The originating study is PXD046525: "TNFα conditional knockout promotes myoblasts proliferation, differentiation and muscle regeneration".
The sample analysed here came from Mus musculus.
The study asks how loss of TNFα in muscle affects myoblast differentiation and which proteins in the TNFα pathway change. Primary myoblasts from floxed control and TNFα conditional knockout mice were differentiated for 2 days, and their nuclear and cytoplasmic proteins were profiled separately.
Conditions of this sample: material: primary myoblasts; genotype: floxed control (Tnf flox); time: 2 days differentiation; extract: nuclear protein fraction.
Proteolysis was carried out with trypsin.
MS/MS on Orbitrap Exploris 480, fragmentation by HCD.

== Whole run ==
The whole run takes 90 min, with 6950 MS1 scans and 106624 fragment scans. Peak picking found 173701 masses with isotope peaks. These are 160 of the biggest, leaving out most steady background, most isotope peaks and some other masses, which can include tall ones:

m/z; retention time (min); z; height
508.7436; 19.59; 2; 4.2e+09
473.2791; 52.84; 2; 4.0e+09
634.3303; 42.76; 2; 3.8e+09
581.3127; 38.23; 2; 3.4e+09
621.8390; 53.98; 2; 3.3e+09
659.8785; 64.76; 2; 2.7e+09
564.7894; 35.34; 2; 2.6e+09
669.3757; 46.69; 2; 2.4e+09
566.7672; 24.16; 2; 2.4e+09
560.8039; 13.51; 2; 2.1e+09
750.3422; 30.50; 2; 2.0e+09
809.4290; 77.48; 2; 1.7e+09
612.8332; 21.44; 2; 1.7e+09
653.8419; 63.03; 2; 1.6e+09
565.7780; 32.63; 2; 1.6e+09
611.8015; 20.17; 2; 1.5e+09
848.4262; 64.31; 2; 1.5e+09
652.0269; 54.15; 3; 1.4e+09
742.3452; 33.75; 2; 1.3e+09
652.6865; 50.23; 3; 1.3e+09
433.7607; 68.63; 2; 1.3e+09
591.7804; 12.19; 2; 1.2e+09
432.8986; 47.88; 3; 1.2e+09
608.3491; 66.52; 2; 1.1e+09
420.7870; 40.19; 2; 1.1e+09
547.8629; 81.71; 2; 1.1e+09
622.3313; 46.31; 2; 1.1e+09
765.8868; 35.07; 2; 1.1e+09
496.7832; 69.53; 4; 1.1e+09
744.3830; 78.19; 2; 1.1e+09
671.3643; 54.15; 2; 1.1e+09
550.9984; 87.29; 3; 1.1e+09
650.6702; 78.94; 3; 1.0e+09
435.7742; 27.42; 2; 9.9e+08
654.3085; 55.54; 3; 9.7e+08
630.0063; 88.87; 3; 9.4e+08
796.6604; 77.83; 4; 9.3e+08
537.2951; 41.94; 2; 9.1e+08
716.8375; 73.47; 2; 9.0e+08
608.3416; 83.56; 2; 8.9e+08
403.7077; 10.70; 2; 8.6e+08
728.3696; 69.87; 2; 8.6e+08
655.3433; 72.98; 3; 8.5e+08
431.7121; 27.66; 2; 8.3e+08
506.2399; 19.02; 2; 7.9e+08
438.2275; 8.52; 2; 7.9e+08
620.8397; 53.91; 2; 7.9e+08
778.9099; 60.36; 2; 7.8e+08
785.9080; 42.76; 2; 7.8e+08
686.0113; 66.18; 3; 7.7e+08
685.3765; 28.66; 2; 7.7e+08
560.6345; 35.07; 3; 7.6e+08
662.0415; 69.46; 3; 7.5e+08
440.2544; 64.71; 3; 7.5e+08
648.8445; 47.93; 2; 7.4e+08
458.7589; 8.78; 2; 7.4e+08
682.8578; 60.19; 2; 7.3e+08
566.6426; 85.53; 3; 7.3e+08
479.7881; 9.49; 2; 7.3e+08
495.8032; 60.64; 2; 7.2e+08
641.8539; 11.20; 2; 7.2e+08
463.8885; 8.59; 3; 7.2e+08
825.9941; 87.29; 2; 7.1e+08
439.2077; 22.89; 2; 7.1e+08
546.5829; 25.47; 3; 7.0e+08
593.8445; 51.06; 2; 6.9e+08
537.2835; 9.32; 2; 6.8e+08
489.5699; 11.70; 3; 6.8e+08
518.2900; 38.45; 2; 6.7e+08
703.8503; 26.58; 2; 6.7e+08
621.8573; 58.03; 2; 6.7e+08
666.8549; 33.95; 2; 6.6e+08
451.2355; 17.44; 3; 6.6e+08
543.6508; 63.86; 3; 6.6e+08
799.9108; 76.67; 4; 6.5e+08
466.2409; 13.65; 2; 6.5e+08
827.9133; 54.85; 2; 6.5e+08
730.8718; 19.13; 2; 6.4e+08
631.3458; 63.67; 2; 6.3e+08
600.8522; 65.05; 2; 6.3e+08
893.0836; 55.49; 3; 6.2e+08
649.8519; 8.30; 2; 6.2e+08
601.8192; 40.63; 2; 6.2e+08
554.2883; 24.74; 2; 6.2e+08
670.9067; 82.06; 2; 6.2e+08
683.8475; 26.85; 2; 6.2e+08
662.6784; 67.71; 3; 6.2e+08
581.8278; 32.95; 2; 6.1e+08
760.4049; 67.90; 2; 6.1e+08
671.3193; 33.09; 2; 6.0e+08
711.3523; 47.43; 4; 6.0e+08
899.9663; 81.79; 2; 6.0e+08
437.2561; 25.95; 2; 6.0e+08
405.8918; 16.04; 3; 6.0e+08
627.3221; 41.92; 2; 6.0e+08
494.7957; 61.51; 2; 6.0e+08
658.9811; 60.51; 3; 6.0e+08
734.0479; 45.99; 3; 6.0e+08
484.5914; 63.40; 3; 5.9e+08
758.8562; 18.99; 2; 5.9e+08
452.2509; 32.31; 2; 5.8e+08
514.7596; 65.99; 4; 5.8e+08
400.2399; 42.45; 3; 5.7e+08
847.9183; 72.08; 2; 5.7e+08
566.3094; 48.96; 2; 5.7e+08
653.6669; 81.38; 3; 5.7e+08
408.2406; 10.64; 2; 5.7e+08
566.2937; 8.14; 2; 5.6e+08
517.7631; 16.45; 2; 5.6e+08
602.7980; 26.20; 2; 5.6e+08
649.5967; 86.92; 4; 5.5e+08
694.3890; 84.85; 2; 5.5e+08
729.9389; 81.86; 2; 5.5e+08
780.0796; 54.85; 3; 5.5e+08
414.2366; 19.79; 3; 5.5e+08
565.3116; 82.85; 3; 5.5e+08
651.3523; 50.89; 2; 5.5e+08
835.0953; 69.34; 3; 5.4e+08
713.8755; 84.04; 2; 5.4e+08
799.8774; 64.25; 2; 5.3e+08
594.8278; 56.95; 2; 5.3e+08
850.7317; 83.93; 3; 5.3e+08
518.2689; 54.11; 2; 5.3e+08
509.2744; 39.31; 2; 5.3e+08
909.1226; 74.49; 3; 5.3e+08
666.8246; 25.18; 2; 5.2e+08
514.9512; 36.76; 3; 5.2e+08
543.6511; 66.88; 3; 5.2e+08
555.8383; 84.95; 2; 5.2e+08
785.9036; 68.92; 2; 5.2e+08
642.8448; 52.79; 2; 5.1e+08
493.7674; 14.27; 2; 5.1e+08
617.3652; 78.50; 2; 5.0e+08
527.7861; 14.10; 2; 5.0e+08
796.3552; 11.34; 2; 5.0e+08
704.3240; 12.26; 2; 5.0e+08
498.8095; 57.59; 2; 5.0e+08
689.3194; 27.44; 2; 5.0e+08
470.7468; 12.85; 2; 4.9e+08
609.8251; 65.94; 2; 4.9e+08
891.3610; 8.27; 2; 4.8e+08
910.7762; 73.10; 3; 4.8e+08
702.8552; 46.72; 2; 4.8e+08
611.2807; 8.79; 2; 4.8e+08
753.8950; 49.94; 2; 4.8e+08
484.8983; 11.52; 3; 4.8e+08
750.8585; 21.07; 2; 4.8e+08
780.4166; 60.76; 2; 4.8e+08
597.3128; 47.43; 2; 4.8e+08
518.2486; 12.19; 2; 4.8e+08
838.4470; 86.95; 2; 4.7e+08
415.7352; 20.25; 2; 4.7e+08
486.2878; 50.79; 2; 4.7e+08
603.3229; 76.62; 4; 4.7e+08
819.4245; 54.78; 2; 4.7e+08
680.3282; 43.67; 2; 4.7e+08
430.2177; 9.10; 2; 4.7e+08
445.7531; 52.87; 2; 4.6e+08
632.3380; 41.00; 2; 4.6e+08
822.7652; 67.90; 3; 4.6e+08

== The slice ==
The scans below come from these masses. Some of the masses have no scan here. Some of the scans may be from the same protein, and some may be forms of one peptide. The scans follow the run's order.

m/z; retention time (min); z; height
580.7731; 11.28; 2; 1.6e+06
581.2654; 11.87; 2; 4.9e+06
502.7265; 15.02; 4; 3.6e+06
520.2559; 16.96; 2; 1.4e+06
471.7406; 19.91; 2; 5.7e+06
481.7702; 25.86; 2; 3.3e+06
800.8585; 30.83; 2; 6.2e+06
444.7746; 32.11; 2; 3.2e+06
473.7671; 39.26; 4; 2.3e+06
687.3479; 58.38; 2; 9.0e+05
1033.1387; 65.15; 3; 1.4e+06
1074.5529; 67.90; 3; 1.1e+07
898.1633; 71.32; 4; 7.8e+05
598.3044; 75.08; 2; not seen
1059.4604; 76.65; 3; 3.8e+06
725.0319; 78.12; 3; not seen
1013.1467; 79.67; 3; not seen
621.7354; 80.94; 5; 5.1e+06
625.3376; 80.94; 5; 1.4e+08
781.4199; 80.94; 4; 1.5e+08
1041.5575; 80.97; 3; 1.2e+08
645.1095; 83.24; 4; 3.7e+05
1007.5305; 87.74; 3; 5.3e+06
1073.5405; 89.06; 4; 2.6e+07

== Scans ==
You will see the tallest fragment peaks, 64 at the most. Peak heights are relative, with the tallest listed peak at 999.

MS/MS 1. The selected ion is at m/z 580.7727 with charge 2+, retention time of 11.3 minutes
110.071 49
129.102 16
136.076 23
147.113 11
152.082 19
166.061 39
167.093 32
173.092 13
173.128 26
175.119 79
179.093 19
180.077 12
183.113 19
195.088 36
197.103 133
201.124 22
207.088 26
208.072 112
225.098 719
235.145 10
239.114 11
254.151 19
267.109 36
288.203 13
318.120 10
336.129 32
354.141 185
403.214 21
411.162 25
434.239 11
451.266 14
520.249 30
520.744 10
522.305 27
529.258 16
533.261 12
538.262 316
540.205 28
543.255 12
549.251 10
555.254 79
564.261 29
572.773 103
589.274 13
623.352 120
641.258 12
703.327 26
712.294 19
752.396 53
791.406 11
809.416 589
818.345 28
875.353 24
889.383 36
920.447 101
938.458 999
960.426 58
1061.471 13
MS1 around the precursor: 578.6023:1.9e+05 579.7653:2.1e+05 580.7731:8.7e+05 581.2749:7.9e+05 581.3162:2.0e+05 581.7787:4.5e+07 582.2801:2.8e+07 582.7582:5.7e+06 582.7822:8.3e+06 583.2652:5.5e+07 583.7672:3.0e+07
Suggested sequence: VTAADNGEPMR
ID confidence: 0.90
Next best: none
Protein: a variant or close relative of Cartilage intermediate layer protein 1 (Cilp, Q66K08)
Labelled peaks: {"y1": 175.119, "y3": 403.214, "y5": 589.274, "y6": 703.327, "y7": 818.345, "y8": 889.383, "y9": 960.426, "y10": 1061.471, "b2": 201.124, "b2-H2O": 183.113, "b3-H2O": 254.151, "a2": 173.128}

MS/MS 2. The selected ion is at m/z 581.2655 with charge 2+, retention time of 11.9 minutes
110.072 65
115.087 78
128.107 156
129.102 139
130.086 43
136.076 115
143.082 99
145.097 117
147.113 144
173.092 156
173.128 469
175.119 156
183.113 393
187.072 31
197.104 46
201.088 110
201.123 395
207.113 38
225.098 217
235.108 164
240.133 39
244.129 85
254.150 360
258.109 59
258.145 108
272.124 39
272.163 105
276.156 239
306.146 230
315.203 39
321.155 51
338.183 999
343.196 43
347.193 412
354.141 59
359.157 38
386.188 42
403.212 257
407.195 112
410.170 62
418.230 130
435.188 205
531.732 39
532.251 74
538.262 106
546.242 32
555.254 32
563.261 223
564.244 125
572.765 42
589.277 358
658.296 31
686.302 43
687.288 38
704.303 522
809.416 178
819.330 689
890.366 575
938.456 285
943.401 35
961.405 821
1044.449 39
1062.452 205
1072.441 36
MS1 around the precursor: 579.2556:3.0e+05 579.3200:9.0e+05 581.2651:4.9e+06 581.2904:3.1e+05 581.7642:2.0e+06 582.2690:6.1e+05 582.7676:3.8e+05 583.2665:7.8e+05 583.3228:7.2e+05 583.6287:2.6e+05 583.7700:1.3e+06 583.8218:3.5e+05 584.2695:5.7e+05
Against scan 1, this peptide measures about 0.99 Da heavier. The peaks in common include scan 1's b2, y1, y3 and y5. Moved by the same mass: scan 1's y6 to 704.303, y7 to 819.330, y8 to 890.366, y9 to 961.405, y10 to 1062.452.
Suggested sequence: VTAADN[Deamidated]GEPMR
ID confidence: 0.99
Next best: none
Protein: a variant or close relative of Cartilage intermediate layer protein 1 (Cilp, Q66K08)
Labelled peaks: {"y1": 175.119, "y3": 403.212, "y4": 532.251, "y5": 589.277, "y6": 704.303, "y7": 819.330, "y7^2": 410.170, "y8": 890.366, "y9": 961.405, "y10": 1062.452, "y10^2": 531.732, "b2": 201.123, "b3": 272.163, "b4": 343.196, "y3-NH3": 386.188, "y9-H2O": 943.401, "y10-H2O": 1044.449, "b2-H2O": 183.113, "b3-H2O": 254.150, "a2": 173.128, "a4": 315.203, "AA-CO internal": 115.087, "AA internal": 143.082, "TA-CO internal": 145.097, "TA internal": 173.092, "AD internal": 187.072, "TAA internal": 244.129, "AAD internal": 258.109, "TAAD internal": 359.157}

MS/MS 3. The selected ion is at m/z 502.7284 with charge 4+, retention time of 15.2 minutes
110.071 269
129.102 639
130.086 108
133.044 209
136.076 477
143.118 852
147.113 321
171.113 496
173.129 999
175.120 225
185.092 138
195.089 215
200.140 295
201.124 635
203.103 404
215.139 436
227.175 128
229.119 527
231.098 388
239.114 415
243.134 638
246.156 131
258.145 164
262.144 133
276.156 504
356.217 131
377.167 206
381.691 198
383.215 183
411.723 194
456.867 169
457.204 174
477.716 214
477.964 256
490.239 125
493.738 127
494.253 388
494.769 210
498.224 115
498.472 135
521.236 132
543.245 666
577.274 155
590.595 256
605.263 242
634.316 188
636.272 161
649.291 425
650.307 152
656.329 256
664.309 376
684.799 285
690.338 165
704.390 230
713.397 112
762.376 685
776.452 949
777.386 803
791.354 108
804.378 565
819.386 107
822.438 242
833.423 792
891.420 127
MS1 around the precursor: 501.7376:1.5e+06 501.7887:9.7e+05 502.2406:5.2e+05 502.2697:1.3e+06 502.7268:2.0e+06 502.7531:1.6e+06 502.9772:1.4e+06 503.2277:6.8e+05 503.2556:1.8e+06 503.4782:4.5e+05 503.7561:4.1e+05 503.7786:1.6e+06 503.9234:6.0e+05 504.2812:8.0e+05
Suggested sequence: THSGEKPYEC[Carbamidomethyl]YIC[Carbamidomethyl]HAR
ID confidence: 0.99
Next best: none
Protein: Transcriptional repressor CTCF (Ctcf, Q61164)
Labelled peaks: {"y1": 175.120, "y2": 246.156, "y3": 383.215, "y4": 543.245, "y5": 656.329, "y6": 819.386, "y9^2": 636.272, "y10^2": 684.799, "y10^3": 456.867, "y14^3": 590.595, "b2": 239.114, "precursor-H2O^4": 498.224, "precursor-NH3^4": 498.472, "H immonium": 110.071, "C(cam) immonium": 133.044, "Y immonium": 136.076, "y10^3 M+1": 457.204}

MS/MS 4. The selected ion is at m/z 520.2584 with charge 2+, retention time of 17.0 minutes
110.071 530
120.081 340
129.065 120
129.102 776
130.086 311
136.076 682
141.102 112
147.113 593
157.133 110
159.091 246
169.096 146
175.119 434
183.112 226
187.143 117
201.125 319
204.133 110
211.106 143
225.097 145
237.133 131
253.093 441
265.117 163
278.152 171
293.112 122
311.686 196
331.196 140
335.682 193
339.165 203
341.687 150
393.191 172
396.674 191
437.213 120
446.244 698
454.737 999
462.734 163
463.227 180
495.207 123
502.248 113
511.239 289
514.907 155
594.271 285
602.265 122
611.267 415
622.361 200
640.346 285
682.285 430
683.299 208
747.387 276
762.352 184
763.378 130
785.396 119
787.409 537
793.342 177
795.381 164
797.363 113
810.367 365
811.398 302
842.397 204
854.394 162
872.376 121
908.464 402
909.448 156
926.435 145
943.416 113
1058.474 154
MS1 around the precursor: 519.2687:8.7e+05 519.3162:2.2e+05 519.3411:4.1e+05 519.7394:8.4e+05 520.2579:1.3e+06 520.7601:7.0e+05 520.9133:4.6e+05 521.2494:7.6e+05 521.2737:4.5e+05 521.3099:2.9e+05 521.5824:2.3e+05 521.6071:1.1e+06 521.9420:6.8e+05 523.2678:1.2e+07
Suggested sequence: MPEHVPAMK
ID confidence: 0.99
Next best: none
Protein: Cartilage intermediate layer protein 1 (Cilp, Q66K08)
Labelled peaks: {"y1": 147.113, "y2": 278.152, "y4": 446.244, "y6^2": 341.687, "y7": 811.398, "y8": 908.464, "y8^2": 454.737, "b4": 495.207, "b5": 594.271, "b7": 762.352, "y1-H2O": 129.102, "y1-NH3": 130.086, "PEHV internal": 463.227, "H immonium": 110.071}

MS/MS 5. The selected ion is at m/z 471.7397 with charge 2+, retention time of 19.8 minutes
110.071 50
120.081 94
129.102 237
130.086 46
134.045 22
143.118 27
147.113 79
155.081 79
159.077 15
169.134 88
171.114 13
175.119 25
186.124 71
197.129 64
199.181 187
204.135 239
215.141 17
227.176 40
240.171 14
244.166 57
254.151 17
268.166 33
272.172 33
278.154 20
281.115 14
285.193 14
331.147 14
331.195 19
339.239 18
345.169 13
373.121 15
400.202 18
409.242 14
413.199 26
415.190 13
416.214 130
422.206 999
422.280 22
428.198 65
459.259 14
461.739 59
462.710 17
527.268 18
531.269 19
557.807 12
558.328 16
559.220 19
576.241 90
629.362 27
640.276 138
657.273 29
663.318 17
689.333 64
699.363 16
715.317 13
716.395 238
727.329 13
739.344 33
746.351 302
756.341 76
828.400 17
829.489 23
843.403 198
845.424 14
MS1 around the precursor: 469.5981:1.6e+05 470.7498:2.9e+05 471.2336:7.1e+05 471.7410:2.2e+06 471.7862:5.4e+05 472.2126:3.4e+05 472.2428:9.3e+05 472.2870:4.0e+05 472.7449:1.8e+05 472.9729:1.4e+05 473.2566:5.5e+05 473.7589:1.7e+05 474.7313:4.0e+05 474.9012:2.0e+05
Suggested sequence: VPGLC[Carbamidomethyl]PDGK
ID confidence: 0.99
Next best: none
Protein: Cartilage intermediate layer protein 1 (Cilp, Q66K08)
Labelled peaks: {"y1": 147.113, "y2": 204.135, "y4": 416.214, "y5": 576.241, "y6": 689.333, "y6^2": 345.169, "y7": 746.351, "y8": 843.403, "y8^2": 422.206, "b2": 197.129, "b3": 254.151, "b5": 527.268, "b7": 739.344, "y1-H2O": 129.102, "y1-NH3": 130.086, "y2-H2O": 186.124, "y5-NH3": 559.220, "y8-H2O^2": 413.199, "a2": 169.134, "GL-CO internal": 143.118, "PG internal": 155.081, "GL internal": 171.114, "PGL internal": 268.166, "C[Carbamidomethyl]PD internal": 373.121, "PGLC[Carbamidomethyl] internal": 428.198, "PGLC[Carbamidomethyl]PD internal": 640.276}
Probable second peptide in the scan: LISAVQSPK/2 at m/z 471.79, with b2 227.176, y2 244.166, y4 459.259, y5 558.328, y6 629.362, y7 716.395

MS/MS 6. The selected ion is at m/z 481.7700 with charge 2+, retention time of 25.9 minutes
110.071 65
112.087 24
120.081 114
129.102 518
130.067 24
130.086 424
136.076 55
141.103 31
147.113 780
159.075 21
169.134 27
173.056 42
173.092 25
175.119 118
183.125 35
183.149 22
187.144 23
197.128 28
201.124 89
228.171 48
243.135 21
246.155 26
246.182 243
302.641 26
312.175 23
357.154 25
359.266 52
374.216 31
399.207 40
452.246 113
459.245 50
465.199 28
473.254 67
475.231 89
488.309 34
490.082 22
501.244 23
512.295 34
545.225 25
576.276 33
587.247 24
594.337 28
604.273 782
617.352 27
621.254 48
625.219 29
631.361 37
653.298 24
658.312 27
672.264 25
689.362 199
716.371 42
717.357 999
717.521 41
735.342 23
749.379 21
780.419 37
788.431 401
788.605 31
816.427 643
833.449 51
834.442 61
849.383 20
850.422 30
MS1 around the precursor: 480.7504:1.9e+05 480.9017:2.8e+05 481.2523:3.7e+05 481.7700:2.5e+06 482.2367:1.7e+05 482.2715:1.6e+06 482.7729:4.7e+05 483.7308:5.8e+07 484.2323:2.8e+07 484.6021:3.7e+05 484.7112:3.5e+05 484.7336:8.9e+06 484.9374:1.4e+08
Suggested sequence: [Delta:H(2)C(2)]-RYEEIVK
ID confidence: 0.85
Next best: none
Protein: Elongation factor 1-alpha 1 (Eef1a1, P10126)
Labelled peaks: {"y1": 147.113, "y2": 246.182, "y3": 359.266, "y4": 488.309, "y5": 617.352, "y6": 780.419, "b1": 183.125, "b3": 475.231, "b4": 604.273, "b4^2": 302.641, "b5": 717.357, "b6": 816.427, "y1-H2O": 129.102, "y1-NH3": 130.086, "y2-H2O": 228.171, "b4-NH3": 587.247, "a4": 576.276, "a5": 689.362, "a6": 788.431, "precursor-NH3^2": 473.254, "EI internal": 243.135, "R-NH3 immonium": 112.087, "Y immonium": 136.076}

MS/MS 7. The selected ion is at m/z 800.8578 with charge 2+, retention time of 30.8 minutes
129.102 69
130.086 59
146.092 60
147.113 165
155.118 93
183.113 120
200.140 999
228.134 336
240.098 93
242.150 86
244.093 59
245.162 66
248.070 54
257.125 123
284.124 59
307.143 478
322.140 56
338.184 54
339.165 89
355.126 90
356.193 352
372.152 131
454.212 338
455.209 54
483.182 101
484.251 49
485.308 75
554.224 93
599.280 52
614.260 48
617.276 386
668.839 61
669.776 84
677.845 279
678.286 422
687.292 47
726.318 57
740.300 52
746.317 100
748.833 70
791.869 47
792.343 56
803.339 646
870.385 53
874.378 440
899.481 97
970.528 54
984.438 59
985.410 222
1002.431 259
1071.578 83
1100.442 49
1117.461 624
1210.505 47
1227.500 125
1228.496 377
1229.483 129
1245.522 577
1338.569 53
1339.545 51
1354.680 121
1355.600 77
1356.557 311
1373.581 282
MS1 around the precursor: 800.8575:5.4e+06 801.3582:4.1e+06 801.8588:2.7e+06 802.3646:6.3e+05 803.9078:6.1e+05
Suggested sequence: NLQQDQAGEYFC[Carbamidomethyl]K
ID confidence: 0.99
Next best: none
Protein: Cartilage intermediate layer protein 1 (Cilp, Q66K08)
Labelled peaks: {"y1": 147.113, "y2": 307.143, "y3": 454.212, "y4": 617.276, "y5": 746.317, "y6": 803.339, "y7": 874.378, "y8": 1002.431, "y9": 1117.461, "y10": 1245.522, "y11": 1373.581, "y11^2": 687.292, "b2": 228.134, "b3": 356.193, "b4": 484.251, "b5": 599.280, "b9": 984.438, "y1-H2O": 129.102, "y1-NH3": 130.086, "y8-NH3": 985.410, "y9-NH3": 1100.442, "y10-H2O": 1227.500, "y10-NH3": 1228.496, "y10-H2O^2": 614.260, "y11-NH3": 1356.557, "y11-H2O^2": 678.286, "b3-H2O": 338.184, "b3-NH3": 339.165, "a2": 200.140, "precursor-NH3^2": 792.343, "LQ internal": 242.150, "QD internal": 244.093, "QQ internal": 257.125, "QQD internal": 372.152}

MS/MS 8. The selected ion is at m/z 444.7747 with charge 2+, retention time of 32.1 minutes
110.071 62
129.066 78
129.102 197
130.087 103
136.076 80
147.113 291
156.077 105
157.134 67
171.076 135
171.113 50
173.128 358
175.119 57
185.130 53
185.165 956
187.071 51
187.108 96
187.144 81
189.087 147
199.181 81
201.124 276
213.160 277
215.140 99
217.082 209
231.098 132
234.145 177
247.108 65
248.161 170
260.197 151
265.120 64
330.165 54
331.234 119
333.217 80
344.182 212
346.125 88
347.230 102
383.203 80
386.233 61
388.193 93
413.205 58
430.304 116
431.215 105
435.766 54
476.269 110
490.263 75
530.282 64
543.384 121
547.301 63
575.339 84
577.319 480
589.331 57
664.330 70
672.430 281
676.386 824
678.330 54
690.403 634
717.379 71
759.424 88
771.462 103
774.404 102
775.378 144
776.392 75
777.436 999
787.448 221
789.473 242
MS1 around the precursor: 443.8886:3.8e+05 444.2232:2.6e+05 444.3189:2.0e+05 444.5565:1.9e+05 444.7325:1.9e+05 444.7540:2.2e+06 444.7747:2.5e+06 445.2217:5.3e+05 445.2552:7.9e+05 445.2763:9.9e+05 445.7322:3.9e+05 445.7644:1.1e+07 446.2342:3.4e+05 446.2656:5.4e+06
Suggested sequence: VLTELVSK
ID confidence: 0.99
Next best: none
Protein: Retinoic acid receptor RXR-alpha (Rxra, P28700) (or a close relative)
Labelled peaks: {"y1": 147.113, "y2": 234.145, "y3": 333.217, "y5": 575.339, "y6": 676.386, "y7": 789.473, "b2": 213.160, "y1-H2O": 129.102, "y1-NH3": 130.087, "y4-NH3^2": 215.140, "y7-H2O": 771.462, "y7-H2O^2": 386.233, "a2": 185.165, "precursor-H2O^2": 435.766, "LTE internal": 344.182}
Probable second peptide in the scan: TDEIVALK/2 at m/z 444.75, with b2 217.082, y2 260.197, y3 331.234, b3 346.125, y4 430.304, y5 543.384, y6 672.430

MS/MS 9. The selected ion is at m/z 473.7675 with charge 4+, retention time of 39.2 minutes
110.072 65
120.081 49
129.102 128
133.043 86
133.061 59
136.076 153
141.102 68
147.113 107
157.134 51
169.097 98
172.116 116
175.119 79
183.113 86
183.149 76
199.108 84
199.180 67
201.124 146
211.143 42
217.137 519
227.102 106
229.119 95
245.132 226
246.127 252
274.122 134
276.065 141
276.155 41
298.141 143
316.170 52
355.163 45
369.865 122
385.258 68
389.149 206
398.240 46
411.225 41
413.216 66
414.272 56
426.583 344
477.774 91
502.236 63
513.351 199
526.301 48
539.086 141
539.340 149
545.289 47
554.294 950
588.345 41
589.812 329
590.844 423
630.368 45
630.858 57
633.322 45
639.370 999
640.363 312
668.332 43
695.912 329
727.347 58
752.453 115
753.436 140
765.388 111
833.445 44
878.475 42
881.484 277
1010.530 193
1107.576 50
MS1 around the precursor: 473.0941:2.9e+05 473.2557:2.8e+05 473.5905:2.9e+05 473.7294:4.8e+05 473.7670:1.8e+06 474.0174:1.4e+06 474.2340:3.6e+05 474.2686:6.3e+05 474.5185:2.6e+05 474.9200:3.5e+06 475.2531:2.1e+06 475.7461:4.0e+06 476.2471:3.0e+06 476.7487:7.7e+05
Suggested sequence: LDC[Carbamidomethyl]ILPPTRPTDKPLR
ID confidence: 0.99
Next best: none
Protein: Elongation factor 1-alpha 1 (Eef1a1, P10126)
Labelled peaks: {"y1": 175.119, "y3": 385.258, "y4": 513.351, "y10^2": 590.844, "y11^2": 639.370, "y11^3": 426.583, "y12^2": 695.912, "y13^2": 752.453, "b2": 229.119, "b3": 389.149, "b4": 502.236, "y11-H2O^2": 630.368, "y11-NH3^2": 630.858, "a2": 201.124, "C(cam) immonium": 133.043}

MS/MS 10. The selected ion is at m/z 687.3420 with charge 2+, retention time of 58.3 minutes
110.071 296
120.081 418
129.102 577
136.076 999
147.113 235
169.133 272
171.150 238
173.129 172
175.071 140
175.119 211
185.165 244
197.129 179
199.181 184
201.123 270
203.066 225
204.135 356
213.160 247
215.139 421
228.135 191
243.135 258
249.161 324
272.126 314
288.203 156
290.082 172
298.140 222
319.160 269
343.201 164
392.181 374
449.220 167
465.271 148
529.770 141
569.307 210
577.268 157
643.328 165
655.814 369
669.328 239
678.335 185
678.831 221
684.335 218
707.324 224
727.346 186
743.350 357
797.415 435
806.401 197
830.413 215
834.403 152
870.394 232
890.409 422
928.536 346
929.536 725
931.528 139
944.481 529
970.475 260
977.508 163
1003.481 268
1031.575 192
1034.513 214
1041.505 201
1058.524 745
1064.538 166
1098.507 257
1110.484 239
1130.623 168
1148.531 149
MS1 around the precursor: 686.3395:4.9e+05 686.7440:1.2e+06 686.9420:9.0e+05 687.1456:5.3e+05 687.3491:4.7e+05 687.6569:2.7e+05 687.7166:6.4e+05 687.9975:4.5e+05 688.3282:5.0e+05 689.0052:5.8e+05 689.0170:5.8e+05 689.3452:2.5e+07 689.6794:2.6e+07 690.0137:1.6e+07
Suggested sequence: GVDVLYGYC[Carbamidomethyl]SLK
ID confidence: 0.90
Next best: none
Protein: Zinc finger CCCH-type antiviral protein 1-like (Zc3hav1l, Q8BFR1)
Labelled peaks: {"y1": 147.113, "y6": 727.346, "y7": 890.409, "y8": 1003.481, "b3": 272.126, "a2": 129.102, "precursor-H2O^2": 678.335, "precursor-NH3^2": 678.831, "Y immonium": 136.076}

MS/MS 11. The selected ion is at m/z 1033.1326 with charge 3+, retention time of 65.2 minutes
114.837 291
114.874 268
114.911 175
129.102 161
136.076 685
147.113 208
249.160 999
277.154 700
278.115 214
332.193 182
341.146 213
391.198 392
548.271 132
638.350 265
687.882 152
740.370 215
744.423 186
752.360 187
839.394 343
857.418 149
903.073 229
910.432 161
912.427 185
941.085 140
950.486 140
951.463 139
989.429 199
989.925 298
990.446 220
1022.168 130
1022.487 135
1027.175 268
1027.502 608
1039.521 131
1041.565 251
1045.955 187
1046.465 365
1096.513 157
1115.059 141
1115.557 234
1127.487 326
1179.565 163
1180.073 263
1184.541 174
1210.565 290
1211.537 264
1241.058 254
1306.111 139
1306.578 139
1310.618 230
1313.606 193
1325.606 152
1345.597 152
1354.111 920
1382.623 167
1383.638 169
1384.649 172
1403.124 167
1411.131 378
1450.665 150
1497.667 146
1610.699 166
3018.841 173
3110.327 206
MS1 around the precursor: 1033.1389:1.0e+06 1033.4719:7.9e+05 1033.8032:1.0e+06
Suggested sequence: LYNPENIYLSEHGGGAGNN[Deamidated]WASGFSQGEK
ID confidence: 0.70
Next best: LYNPENIYLSEHGGGAGN[Deamidated]NWASGFSQGEK (0.25)
Protein: Tubulin gamma-1 chain (Tubg1, P83887)
Labelled peaks, assuming the first: {"y1": 147.113, "y5": 548.271, "y7": 752.360, "y8": 839.394, "y9": 910.432, "y10": 1096.513, "y11": 1211.537, "y13": 1382.623, "y20^2": 989.429, "y21^2": 1045.955, "y22^2": 1127.487, "y24^2": 1241.058, "y26^2": 1354.111, "y26^3": 903.073, "y27^2": 1411.131, "y27^3": 941.085, "b2": 277.154, "b3": 391.198, "y1-H2O": 129.102, "y26-NH3^2": 1345.597, "b8-NH3": 990.446, "b27-NH3^2": 1403.124, "a2": 249.160, "YN internal": 278.115, "NPE internal": 341.146, "Y immonium": 136.076, "y20^2 M+1": 989.925, "y21^2 M+1": 1046.465, "y13 M+1": 1383.638, "y13 M+2": 1384.649}

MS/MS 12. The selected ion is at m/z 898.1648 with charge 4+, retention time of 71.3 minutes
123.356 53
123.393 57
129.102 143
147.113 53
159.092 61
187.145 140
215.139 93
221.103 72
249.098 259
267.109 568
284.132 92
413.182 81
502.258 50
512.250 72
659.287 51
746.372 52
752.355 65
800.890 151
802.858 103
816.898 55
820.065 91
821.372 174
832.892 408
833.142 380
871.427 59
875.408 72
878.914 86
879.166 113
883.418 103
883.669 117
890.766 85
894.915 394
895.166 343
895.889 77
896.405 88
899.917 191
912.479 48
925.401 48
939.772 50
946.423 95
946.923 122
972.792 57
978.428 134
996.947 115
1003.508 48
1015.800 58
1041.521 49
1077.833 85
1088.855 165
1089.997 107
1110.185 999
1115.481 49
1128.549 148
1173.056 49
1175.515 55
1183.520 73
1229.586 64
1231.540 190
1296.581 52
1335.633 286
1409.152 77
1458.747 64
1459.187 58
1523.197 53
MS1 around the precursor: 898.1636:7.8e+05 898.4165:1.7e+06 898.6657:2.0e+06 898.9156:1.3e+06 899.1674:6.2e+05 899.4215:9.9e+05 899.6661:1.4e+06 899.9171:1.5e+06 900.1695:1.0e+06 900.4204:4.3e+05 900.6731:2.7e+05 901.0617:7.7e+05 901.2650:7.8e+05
Suggested sequence: TLAKPADSQESPGEWTTWFNIDHPGGQGDYER
ID confidence: 0.90
Next best: none
Protein: Cartilage intermediate layer protein 1 (Cilp, Q66K08)
Labelled peaks: {"y9": 978.428, "y10": 1115.481, "y14^2": 802.858, "y15^2": 895.889, "y16^2": 946.423, "y17^2": 996.947, "y21^2": 1231.540, "y21^3": 821.372, "b2": 215.139, "b9": 912.479, "b10": 1041.521, "b11": 1128.549, "a2": 187.145, "W immonium": 159.092, "y16^2 M+1": 946.923}

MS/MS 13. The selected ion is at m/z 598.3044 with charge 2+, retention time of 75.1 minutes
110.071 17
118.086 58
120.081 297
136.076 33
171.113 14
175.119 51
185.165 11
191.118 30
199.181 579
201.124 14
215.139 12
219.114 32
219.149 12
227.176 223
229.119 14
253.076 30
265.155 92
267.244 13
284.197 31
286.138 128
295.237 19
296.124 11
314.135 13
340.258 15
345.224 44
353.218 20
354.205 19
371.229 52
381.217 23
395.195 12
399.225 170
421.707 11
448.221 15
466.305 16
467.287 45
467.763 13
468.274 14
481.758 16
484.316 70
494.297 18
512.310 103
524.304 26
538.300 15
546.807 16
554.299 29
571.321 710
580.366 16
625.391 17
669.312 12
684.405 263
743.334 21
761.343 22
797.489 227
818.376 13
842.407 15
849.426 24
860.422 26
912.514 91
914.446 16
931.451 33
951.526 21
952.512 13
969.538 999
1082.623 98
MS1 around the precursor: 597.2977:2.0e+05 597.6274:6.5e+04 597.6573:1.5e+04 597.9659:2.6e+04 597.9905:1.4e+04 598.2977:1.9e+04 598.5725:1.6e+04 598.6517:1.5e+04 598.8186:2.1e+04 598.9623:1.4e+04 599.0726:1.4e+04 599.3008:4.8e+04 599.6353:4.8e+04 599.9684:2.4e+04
Suggested sequence: IGYNPDTVAFV
ID confidence: 0.90
Next best: none
Protein: Elongation factor 1-alpha 1 (Eef1a1, P10126)
Labelled peaks: {"y1": 118.086, "y2": 265.155, "b2": 171.113, "b4": 448.221, "b7": 761.343, "b8": 860.422, "b9": 931.451, "b7-H2O": 743.334, "b8-H2O": 842.407, "F immonium": 120.081, "Y immonium": 136.076}

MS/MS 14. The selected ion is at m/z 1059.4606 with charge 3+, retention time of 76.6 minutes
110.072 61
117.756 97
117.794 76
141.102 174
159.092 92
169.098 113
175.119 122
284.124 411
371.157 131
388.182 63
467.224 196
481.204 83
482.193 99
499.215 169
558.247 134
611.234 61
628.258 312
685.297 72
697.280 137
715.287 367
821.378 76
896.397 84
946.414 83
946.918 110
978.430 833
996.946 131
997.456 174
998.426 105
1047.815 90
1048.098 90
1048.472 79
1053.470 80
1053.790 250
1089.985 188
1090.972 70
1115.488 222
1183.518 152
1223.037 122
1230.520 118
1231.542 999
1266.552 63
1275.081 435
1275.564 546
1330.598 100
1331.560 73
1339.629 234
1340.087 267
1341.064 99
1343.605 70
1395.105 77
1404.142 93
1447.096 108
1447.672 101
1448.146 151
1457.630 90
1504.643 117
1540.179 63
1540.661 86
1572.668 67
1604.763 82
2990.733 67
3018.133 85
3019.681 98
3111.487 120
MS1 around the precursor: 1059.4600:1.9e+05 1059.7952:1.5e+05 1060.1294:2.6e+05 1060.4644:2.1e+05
Relative to scan 12, the neutral mass is about 413.27 Da lighter. Shared peaks include scan 12's y9, y10, y16^2, y17^2 and y21^2. Moved by the same mass: that scan's b9 to 499.215 (b5 here), b10 to 628.258 (b6 here), b11 to 715.287 (b7 here).
Suggested sequence: PADSQESPGEWTTWFNIDHPGGQGDYER
ID confidence: 0.99
Next best: none
Protein: Cartilage intermediate layer protein 1 (Cilp, Q66K08)
Labelled peaks: {"y1": 175.119, "y3": 467.224, "y9": 978.430, "y10": 1115.488, "y10^2": 558.247, "y11": 1230.520, "y12": 1343.605, "y13": 1457.630, "y16^2": 946.414, "y17^2": 996.946, "y18^2": 1089.985, "y21^2": 1231.542, "y22^2": 1275.081, "y26^2": 1504.643, "y27^2": 1540.179, "b2": 169.098, "b3": 284.124, "b4": 371.157, "b5": 499.215, "b6": 628.258, "b7": 715.287, "b14": 1572.668, "y21-NH3^2": 1223.037, "y22-NH3^2": 1266.552, "y24-NH3^2": 1395.105, "b5-H2O": 481.204, "b5-NH3": 482.193, "b6-NH3": 611.234, "b7-H2O": 697.280, "b19-H2O^2": 1090.972, "a2": 141.102, "precursor-H2O^3": 1053.470, "precursor-NH3^3": 1053.790, "H immonium": 110.072, "W immonium": 159.092, "y16^2 M+1": 946.918, "y17^2 M+1": 997.456}

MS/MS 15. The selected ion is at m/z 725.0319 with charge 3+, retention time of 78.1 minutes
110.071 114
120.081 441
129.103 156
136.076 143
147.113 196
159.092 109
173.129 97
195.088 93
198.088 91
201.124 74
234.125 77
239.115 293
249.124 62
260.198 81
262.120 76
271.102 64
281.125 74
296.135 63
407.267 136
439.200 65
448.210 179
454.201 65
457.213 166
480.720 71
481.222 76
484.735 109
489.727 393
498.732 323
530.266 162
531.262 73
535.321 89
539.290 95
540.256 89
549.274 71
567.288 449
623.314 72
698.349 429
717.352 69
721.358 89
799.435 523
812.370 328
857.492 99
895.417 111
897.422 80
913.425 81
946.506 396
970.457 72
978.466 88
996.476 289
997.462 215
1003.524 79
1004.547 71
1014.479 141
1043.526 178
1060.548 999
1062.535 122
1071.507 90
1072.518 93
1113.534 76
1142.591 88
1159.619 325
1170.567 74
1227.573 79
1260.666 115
Suggested sequence: THGTGIMNTTVNFTYQFLK
ID confidence: 0.99
Next best: none
Protein: WASH complex subunit 4 (Washc4, Q3UMB9)
Labelled peaks: {"y1": 147.113, "y2": 260.198, "y3": 407.267, "y4": 535.321, "y6": 799.435, "y7": 946.506, "y8": 1060.548, "y9": 1159.619, "y10": 1260.666, "b2": 239.115, "b3": 296.135, "b5": 454.201, "b6": 567.288, "b8": 812.370, "b9": 913.425, "b9^2": 457.213, "b10": 1014.479, "b11": 1113.534, "b12": 1227.573, "y1-H2O": 129.103, "y8-NH3": 1043.526, "y9-NH3": 1142.591, "b6-H2O": 549.274, "b9-H2O": 895.417, "b9-H2O^2": 448.210, "b10-H2O": 996.476, "b10-H2O^2": 498.732, "TV-CO internal": 173.129, "HG internal": 195.088, "TV internal": 201.124, "NF-CO internal": 234.125, "FT internal": 249.124, "NF internal": 262.120, "YQF internal": 439.200, "H immonium": 110.071, "F immonium": 120.081, "Y immonium": 136.076}

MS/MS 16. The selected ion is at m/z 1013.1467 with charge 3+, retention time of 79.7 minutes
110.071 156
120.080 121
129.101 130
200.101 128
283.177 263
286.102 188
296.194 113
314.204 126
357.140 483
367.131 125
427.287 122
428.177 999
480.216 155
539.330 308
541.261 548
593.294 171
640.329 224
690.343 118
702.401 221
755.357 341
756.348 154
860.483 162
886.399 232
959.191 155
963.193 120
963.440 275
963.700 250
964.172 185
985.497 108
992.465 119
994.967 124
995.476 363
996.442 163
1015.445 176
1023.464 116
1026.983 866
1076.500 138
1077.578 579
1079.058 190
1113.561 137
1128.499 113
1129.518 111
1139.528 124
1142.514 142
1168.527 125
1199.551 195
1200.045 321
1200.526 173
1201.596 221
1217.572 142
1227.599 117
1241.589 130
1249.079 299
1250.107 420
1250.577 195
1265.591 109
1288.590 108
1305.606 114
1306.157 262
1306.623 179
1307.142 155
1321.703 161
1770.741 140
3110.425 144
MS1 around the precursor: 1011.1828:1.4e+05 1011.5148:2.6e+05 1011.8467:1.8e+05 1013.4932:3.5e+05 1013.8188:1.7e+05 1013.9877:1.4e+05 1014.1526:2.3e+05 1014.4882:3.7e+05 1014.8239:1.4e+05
Suggested sequence: [Delta:H(2)C(2)]-SGDAAIVDMVP[Oxidation]GKPMC[Carbamidomethyl]VESFSDYPPLGR
ID confidence: 0.25
Next best: [Delta:H(2)C(2)]-SGDAAIVDMVPGKPM[Oxidation]C[Carbamidomethyl]VESFSDYPPLGR (0.10)
Protein: Elongation factor 1-alpha 1 (Eef1a1, P10126), if the peptide is right
Labelled peaks, assuming the first: {"y5": 539.330, "y6": 702.401, "y18^2": 1026.983, "y19^2": 1076.500, "y21^2": 1199.551, "y22^2": 1249.079, "y23^2": 1305.606, "b3": 286.102, "b4": 357.140, "b5": 428.177, "b6": 541.261, "b7": 640.329, "b8": 755.357, "b9": 886.399, "b22^2": 1168.527, "y11-NH3": 1250.577, "GKP internal": 283.177, "F immonium": 120.080, "y21^2 M+1": 1200.045}

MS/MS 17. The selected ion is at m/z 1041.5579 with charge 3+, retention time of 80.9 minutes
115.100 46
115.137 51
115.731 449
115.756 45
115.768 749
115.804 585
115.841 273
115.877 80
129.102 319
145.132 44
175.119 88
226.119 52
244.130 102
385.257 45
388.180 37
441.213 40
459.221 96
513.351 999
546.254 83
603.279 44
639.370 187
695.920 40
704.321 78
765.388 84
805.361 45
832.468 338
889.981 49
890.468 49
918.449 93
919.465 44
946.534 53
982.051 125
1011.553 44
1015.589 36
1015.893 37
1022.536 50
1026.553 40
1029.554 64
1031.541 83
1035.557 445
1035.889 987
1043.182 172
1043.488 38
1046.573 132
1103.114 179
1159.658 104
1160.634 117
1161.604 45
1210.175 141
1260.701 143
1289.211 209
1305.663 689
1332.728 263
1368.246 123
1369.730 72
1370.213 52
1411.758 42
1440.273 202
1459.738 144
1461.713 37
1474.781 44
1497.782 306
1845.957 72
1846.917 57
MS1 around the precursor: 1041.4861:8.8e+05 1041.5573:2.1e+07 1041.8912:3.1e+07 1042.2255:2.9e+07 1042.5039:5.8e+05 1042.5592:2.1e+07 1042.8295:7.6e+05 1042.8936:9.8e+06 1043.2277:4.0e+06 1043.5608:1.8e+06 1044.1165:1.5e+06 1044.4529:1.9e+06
Relative to scan 9, this peptide measures about 1230.61 Da heavier. The peaks in common include that scan's y1, y3, y4, y11^2 and y12^2. Moved by the same mass: scan 9's b2 to 1459.738 (b15 here).
Suggested sequence: KDGSASGTTLLEALDC[Carbamidomethyl]ILPPTRPTDKPLR
ID confidence: 0.99
Next best: none
Protein: Elongation factor 1-alpha 1 (Eef1a1, P10126)
Labelled peaks: {"y1": 175.119, "y3": 385.257, "y4": 513.351, "y11^2": 639.370, "y12^2": 695.920, "y14^2": 832.468, "y15^2": 889.981, "y16^2": 946.534, "y17^2": 982.051, "y18^2": 1046.573, "y19^2": 1103.114, "y20^2": 1159.658, "y21^2": 1210.175, "y22^2": 1260.701, "y23^2": 1289.211, "y24^2": 1332.728, "y25^2": 1368.246, "y26^2": 1411.758, "y27^2": 1440.273, "y28^2": 1497.782, "b2": 244.130, "b4": 388.180, "b5": 459.221, "b6": 546.254, "b7": 603.279, "b8": 704.321, "b9": 805.361, "b10": 918.449, "b11": 1031.541, "b15": 1459.738, "b18": 1845.957, "b25^2": 1305.663, "b26^2": 1369.730, "b28^2": 1474.781, "b2-H2O": 226.119, "b5-H2O": 441.213, "precursor-H2O^3": 1035.557, "precursor-NH3^3": 1035.889}

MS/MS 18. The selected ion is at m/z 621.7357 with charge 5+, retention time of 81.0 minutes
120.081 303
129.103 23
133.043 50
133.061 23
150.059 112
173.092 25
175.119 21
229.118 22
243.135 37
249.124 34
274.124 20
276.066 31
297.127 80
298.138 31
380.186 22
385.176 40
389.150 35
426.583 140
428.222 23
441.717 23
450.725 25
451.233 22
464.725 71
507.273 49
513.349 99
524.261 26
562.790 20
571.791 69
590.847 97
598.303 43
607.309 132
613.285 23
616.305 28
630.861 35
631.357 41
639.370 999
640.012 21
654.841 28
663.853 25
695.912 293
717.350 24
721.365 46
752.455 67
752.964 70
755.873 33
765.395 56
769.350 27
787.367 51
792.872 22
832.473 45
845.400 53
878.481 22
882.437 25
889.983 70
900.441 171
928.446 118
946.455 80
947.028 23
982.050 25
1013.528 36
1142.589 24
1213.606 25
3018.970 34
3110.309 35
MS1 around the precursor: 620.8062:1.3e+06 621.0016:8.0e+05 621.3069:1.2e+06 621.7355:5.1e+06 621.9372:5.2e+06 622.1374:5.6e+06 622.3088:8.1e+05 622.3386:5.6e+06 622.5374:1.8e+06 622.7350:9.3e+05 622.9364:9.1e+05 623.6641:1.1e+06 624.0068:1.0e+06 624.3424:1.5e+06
Suggested sequence: KDGSASGTT[Dehydrated]LLEALDC[Carbamidomethyl]ILPPTRPTDKPLR
ID confidence: 0.10
Next best: KDGSASGT[Dehydrated]TLLEALDC[Carbamidomethyl]ILPPTRPTDKPLR (0.10); KDGSAS[Dehydrated]GTTLLEALDC[Carbamidomethyl]ILPPTRPTDKPLR (0.05); KDGS[Dehydrated]ASGTTLLEALDC[Carbamidomethyl]ILPPTRPTDKPLR (0.05)
Protein: Elongation factor 1-alpha 1 (Eef1a1, P10126), if the peptide is right
Labelled peaks, assuming the first: {"y1": 175.119, "y4": 513.349, "y10^2": 590.847, "y11^2": 639.370, "y11^3": 426.583, "y12^2": 695.912, "y13^2": 752.455, "y14^2": 832.473, "y15^2": 889.983, "y16^3": 631.357, "y17^2": 982.050, "b9": 787.367, "b10": 900.441, "b10^2": 450.725, "b11": 1013.528, "b11^2": 507.273, "b12": 1142.589, "b12^2": 571.791, "b13": 1213.606, "b13^2": 607.309, "b14^2": 663.853, "b15^2": 721.365, "y11-NH3^2": 630.861, "b9-H2O": 769.350, "b9-H2O^2": 385.176, "b10-H2O": 882.437, "b10-H2O^2": 441.717, "b12-H2O^2": 562.790, "b13-H2O^2": 598.303, "b14-H2O^2": 654.841, "b16-NH3^2": 792.872, "LD internal": 229.118, "LE internal": 243.135, "C[Carbamidomethyl]I internal": 274.124, "DC[Carbamidomethyl] internal": 276.066, "LDC[Carbamidomethyl] internal": 389.150, "C(cam) immonium": 133.043}

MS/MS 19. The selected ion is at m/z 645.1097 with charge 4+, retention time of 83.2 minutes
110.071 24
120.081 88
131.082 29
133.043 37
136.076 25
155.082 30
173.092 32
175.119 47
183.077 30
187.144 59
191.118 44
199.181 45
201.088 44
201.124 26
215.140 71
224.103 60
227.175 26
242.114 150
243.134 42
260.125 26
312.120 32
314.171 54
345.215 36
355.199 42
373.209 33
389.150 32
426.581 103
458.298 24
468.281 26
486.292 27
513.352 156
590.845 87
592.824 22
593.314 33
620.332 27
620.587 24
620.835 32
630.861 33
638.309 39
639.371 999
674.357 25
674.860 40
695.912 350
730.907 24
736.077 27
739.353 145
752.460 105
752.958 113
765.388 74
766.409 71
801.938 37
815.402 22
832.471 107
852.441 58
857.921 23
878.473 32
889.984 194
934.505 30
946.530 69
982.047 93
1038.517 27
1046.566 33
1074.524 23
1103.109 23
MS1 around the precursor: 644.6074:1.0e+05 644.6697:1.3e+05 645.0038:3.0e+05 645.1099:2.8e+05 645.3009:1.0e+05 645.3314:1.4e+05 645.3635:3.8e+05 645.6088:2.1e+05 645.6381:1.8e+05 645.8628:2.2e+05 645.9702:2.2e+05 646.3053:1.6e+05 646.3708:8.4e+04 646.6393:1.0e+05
Compared with scan 17, the neutral mass is about 545.24 Da lighter. Recurring here: that scan's y11^2, y12^2, y14^2, y15^2, y16^2, y17^2, y18^2 and y19^2. Shifted by that mass: scan 17's b9 to 260.125 (b3 here), b10 to 373.209 (b4 here), b11 to 486.292 (b5 here).
Suggested sequence: GTTLLEALDC[Carbamidomethyl]ILPPTRPTDKPLR
ID confidence: 0.99
Next best: none
Protein: Elongation factor 1-alpha 1 (Eef1a1, P10126)
Labelled peaks: {"y1": 175.119, "y4": 513.352, "y10^2": 590.845, "y11^2": 639.371, "y11^3": 426.581, "y12^2": 695.912, "y13^2": 752.460, "y14^2": 832.471, "y15^2": 889.984, "y16^2": 946.530, "y17^2": 982.047, "y18^2": 1046.566, "y19^2": 1103.109, "b3": 260.125, "b4": 373.209, "b5": 486.292, "b10": 1074.524, "y11-NH3^2": 630.861, "b3-H2O": 242.114, "b4-H2O": 355.199, "b5-H2O": 468.281, "a2": 131.082, "a4": 345.215, "a5": 458.298, "EA-CO internal": 173.092, "EA-H2O internal": 183.077, "TL-CO internal": 187.144, "LL-CO internal": 199.181, "EA internal": 201.088, "TL internal": 215.140, "LL internal": 227.175, "LE internal": 243.134, "LEA internal": 314.171, "LDC[Carbamidomethyl] internal": 389.150, "C(cam) immonium": 133.043, "y13^2 M+1": 752.958}

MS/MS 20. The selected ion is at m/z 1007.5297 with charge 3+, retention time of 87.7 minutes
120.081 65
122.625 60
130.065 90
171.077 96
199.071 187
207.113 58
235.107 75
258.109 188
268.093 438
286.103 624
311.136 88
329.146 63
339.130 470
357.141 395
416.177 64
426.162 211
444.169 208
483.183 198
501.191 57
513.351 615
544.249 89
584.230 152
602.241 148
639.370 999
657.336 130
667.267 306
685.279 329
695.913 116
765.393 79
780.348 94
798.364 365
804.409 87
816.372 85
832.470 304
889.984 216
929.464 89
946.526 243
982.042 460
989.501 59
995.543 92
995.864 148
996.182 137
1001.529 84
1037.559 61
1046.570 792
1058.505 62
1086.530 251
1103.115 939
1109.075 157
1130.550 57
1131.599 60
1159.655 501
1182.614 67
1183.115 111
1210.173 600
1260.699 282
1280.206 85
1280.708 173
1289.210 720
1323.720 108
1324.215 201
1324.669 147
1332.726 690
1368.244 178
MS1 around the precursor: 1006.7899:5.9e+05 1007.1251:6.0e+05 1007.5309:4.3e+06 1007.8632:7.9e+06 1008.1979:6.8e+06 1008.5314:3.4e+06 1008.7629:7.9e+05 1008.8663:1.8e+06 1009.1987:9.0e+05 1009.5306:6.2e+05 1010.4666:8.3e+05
Compared with scan 17, this peptide measures about 102.08 Da lighter. Shared peaks include that scan's y18^2, y19^2, y20^2, y21^2, y22^2, y23^2, y24^2 and y25^2. Moved by the same mass: scan 17's b4 to 286.103 (b3 here), b5 to 357.141 (b4 here), b6 to 444.169 (b5 here), b7 to 501.191 (b6 here), b8 to 602.241 (b7 here).
Suggested sequence: [Delta:H(2)C(2)]-DGSASGTTLLEALDC[Carbamidomethyl]ILPPTRPTDKPLR
ID confidence: 0.90
Next best: none
Protein: Elongation factor 1-alpha 1 (Eef1a1, P10126)
Labelled peaks: {"y4": 513.351, "y11^2": 639.370, "y12^2": 695.913, "y14^2": 832.470, "y15^2": 889.984, "y16^2": 946.526, "y17^2": 982.042, "y18^2": 1046.570, "y19^2": 1103.115, "y20^2": 1159.655, "y21^2": 1210.173, "y22^2": 1260.699, "y23^2": 1289.210, "y24^2": 1332.726, "y25^2": 1368.244, "b2": 199.071, "b3": 286.103, "b4": 357.141, "b5": 444.169, "b6": 501.191, "b7": 602.241, "b9": 816.372, "b10": 929.464, "b11": 1058.505, "y18-H2O^2": 1037.559, "y23-H2O^2": 1280.206, "y24-H2O^2": 1323.720, "y24-NH3^2": 1324.215, "b3-H2O": 268.093, "b4-H2O": 339.130, "b5-H2O": 426.162, "b6-H2O": 483.183, "b7-H2O": 584.230, "b8-H2O": 685.279, "b9-H2O": 798.364, "a2": 171.077, "a3": 258.109, "a4": 329.146, "a5": 416.177, "precursor-H2O^3": 1001.529, "y23-H2O^2 M+1": 1280.708}

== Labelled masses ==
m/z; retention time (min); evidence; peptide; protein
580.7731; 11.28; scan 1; VTAADNGEPMR; a variant or close relative of Cilp
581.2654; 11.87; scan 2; VTAADN[Deamidated]GEPMR; a variant or close relative of Cilp
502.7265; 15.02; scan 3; THSGEKPYEC[Carbamidomethyl]YIC[Carbamidomethyl]HAR; Ctcf
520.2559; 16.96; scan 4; MPEHVPAMK; Cilp
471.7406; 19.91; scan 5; VPGLC[Carbamidomethyl]PDGK; Cilp
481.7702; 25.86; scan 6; [Delta:H(2)C(2)]-RYEEIVK; Eef1a1
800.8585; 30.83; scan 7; NLQQDQAGEYFC[Carbamidomethyl]K; Cilp
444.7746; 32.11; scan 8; VLTELVSK; Rxra (or a close relative)
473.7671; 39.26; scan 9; LDC[Carbamidomethyl]ILPPTRPTDKPLR; Eef1a1
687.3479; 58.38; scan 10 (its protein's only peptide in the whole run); GVDVLYGYC[Carbamidomethyl]SLK; Zc3hav1l (rests on one peptide)
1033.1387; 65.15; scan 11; LYNPENIYLSEHGGGAGNN[Deamidated]WASGFSQGEK (site uncertain); Tubg1
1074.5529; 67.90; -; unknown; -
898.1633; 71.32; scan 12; TLAKPADSQESPGEWTTWFNIDHPGGQGDYER; Cilp
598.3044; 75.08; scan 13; IGYNPDTVAFV; Eef1a1
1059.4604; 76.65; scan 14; PADSQESPGEWTTWFNIDHPGGQGDYER; Cilp
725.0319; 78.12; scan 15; THGTGIMNTTVNFTYQFLK; Washc4
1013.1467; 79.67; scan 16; [Delta:H(2)C(2)]-SGDAAIVDMVP[Oxidation]GKPMC[Carbamidomethyl]VESFSDYPPLGR (only a guess); Eef1a1, if the peptide is right
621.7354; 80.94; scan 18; KDGSASGTT[Dehydrated]LLEALDC[Carbamidomethyl]ILPPTRPTDKPLR (only a guess); Eef1a1, if the peptide is right
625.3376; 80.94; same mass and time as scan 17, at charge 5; KDGSASGTTLLEALDC[Carbamidomethyl]ILPPTRPTDKPLR; Eef1a1
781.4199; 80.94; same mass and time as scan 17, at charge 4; KDGSASGTTLLEALDC[Carbamidomethyl]ILPPTRPTDKPLR; Eef1a1
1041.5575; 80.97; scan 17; KDGSASGTTLLEALDC[Carbamidomethyl]ILPPTRPTDKPLR; Eef1a1
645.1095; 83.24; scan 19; GTTLLEALDC[Carbamidomethyl]ILPPTRPTDKPLR; Eef1a1
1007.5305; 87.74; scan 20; [Delta:H(2)C(2)]-DGSASGTTLLEALDC[Carbamidomethyl]ILPPTRPTDKPLR; Eef1a1
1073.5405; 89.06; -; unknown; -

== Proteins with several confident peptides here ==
- Scans 1, 2, 4, 5, 7, 12 and 14: 6 peptides of Cartilage intermediate layer protein 1 (Cilp, Q66K08) or of its close relatives.
- Scans 6, 9, 13, 17, 19 and 20: 6 peptides of Elongation factor 1-alpha 1 (Eef1a1, P10126). These scans cover residues 166-172, 181-191 and 219-247 of its 462 residues. Scans 16 and 18 may belong here too.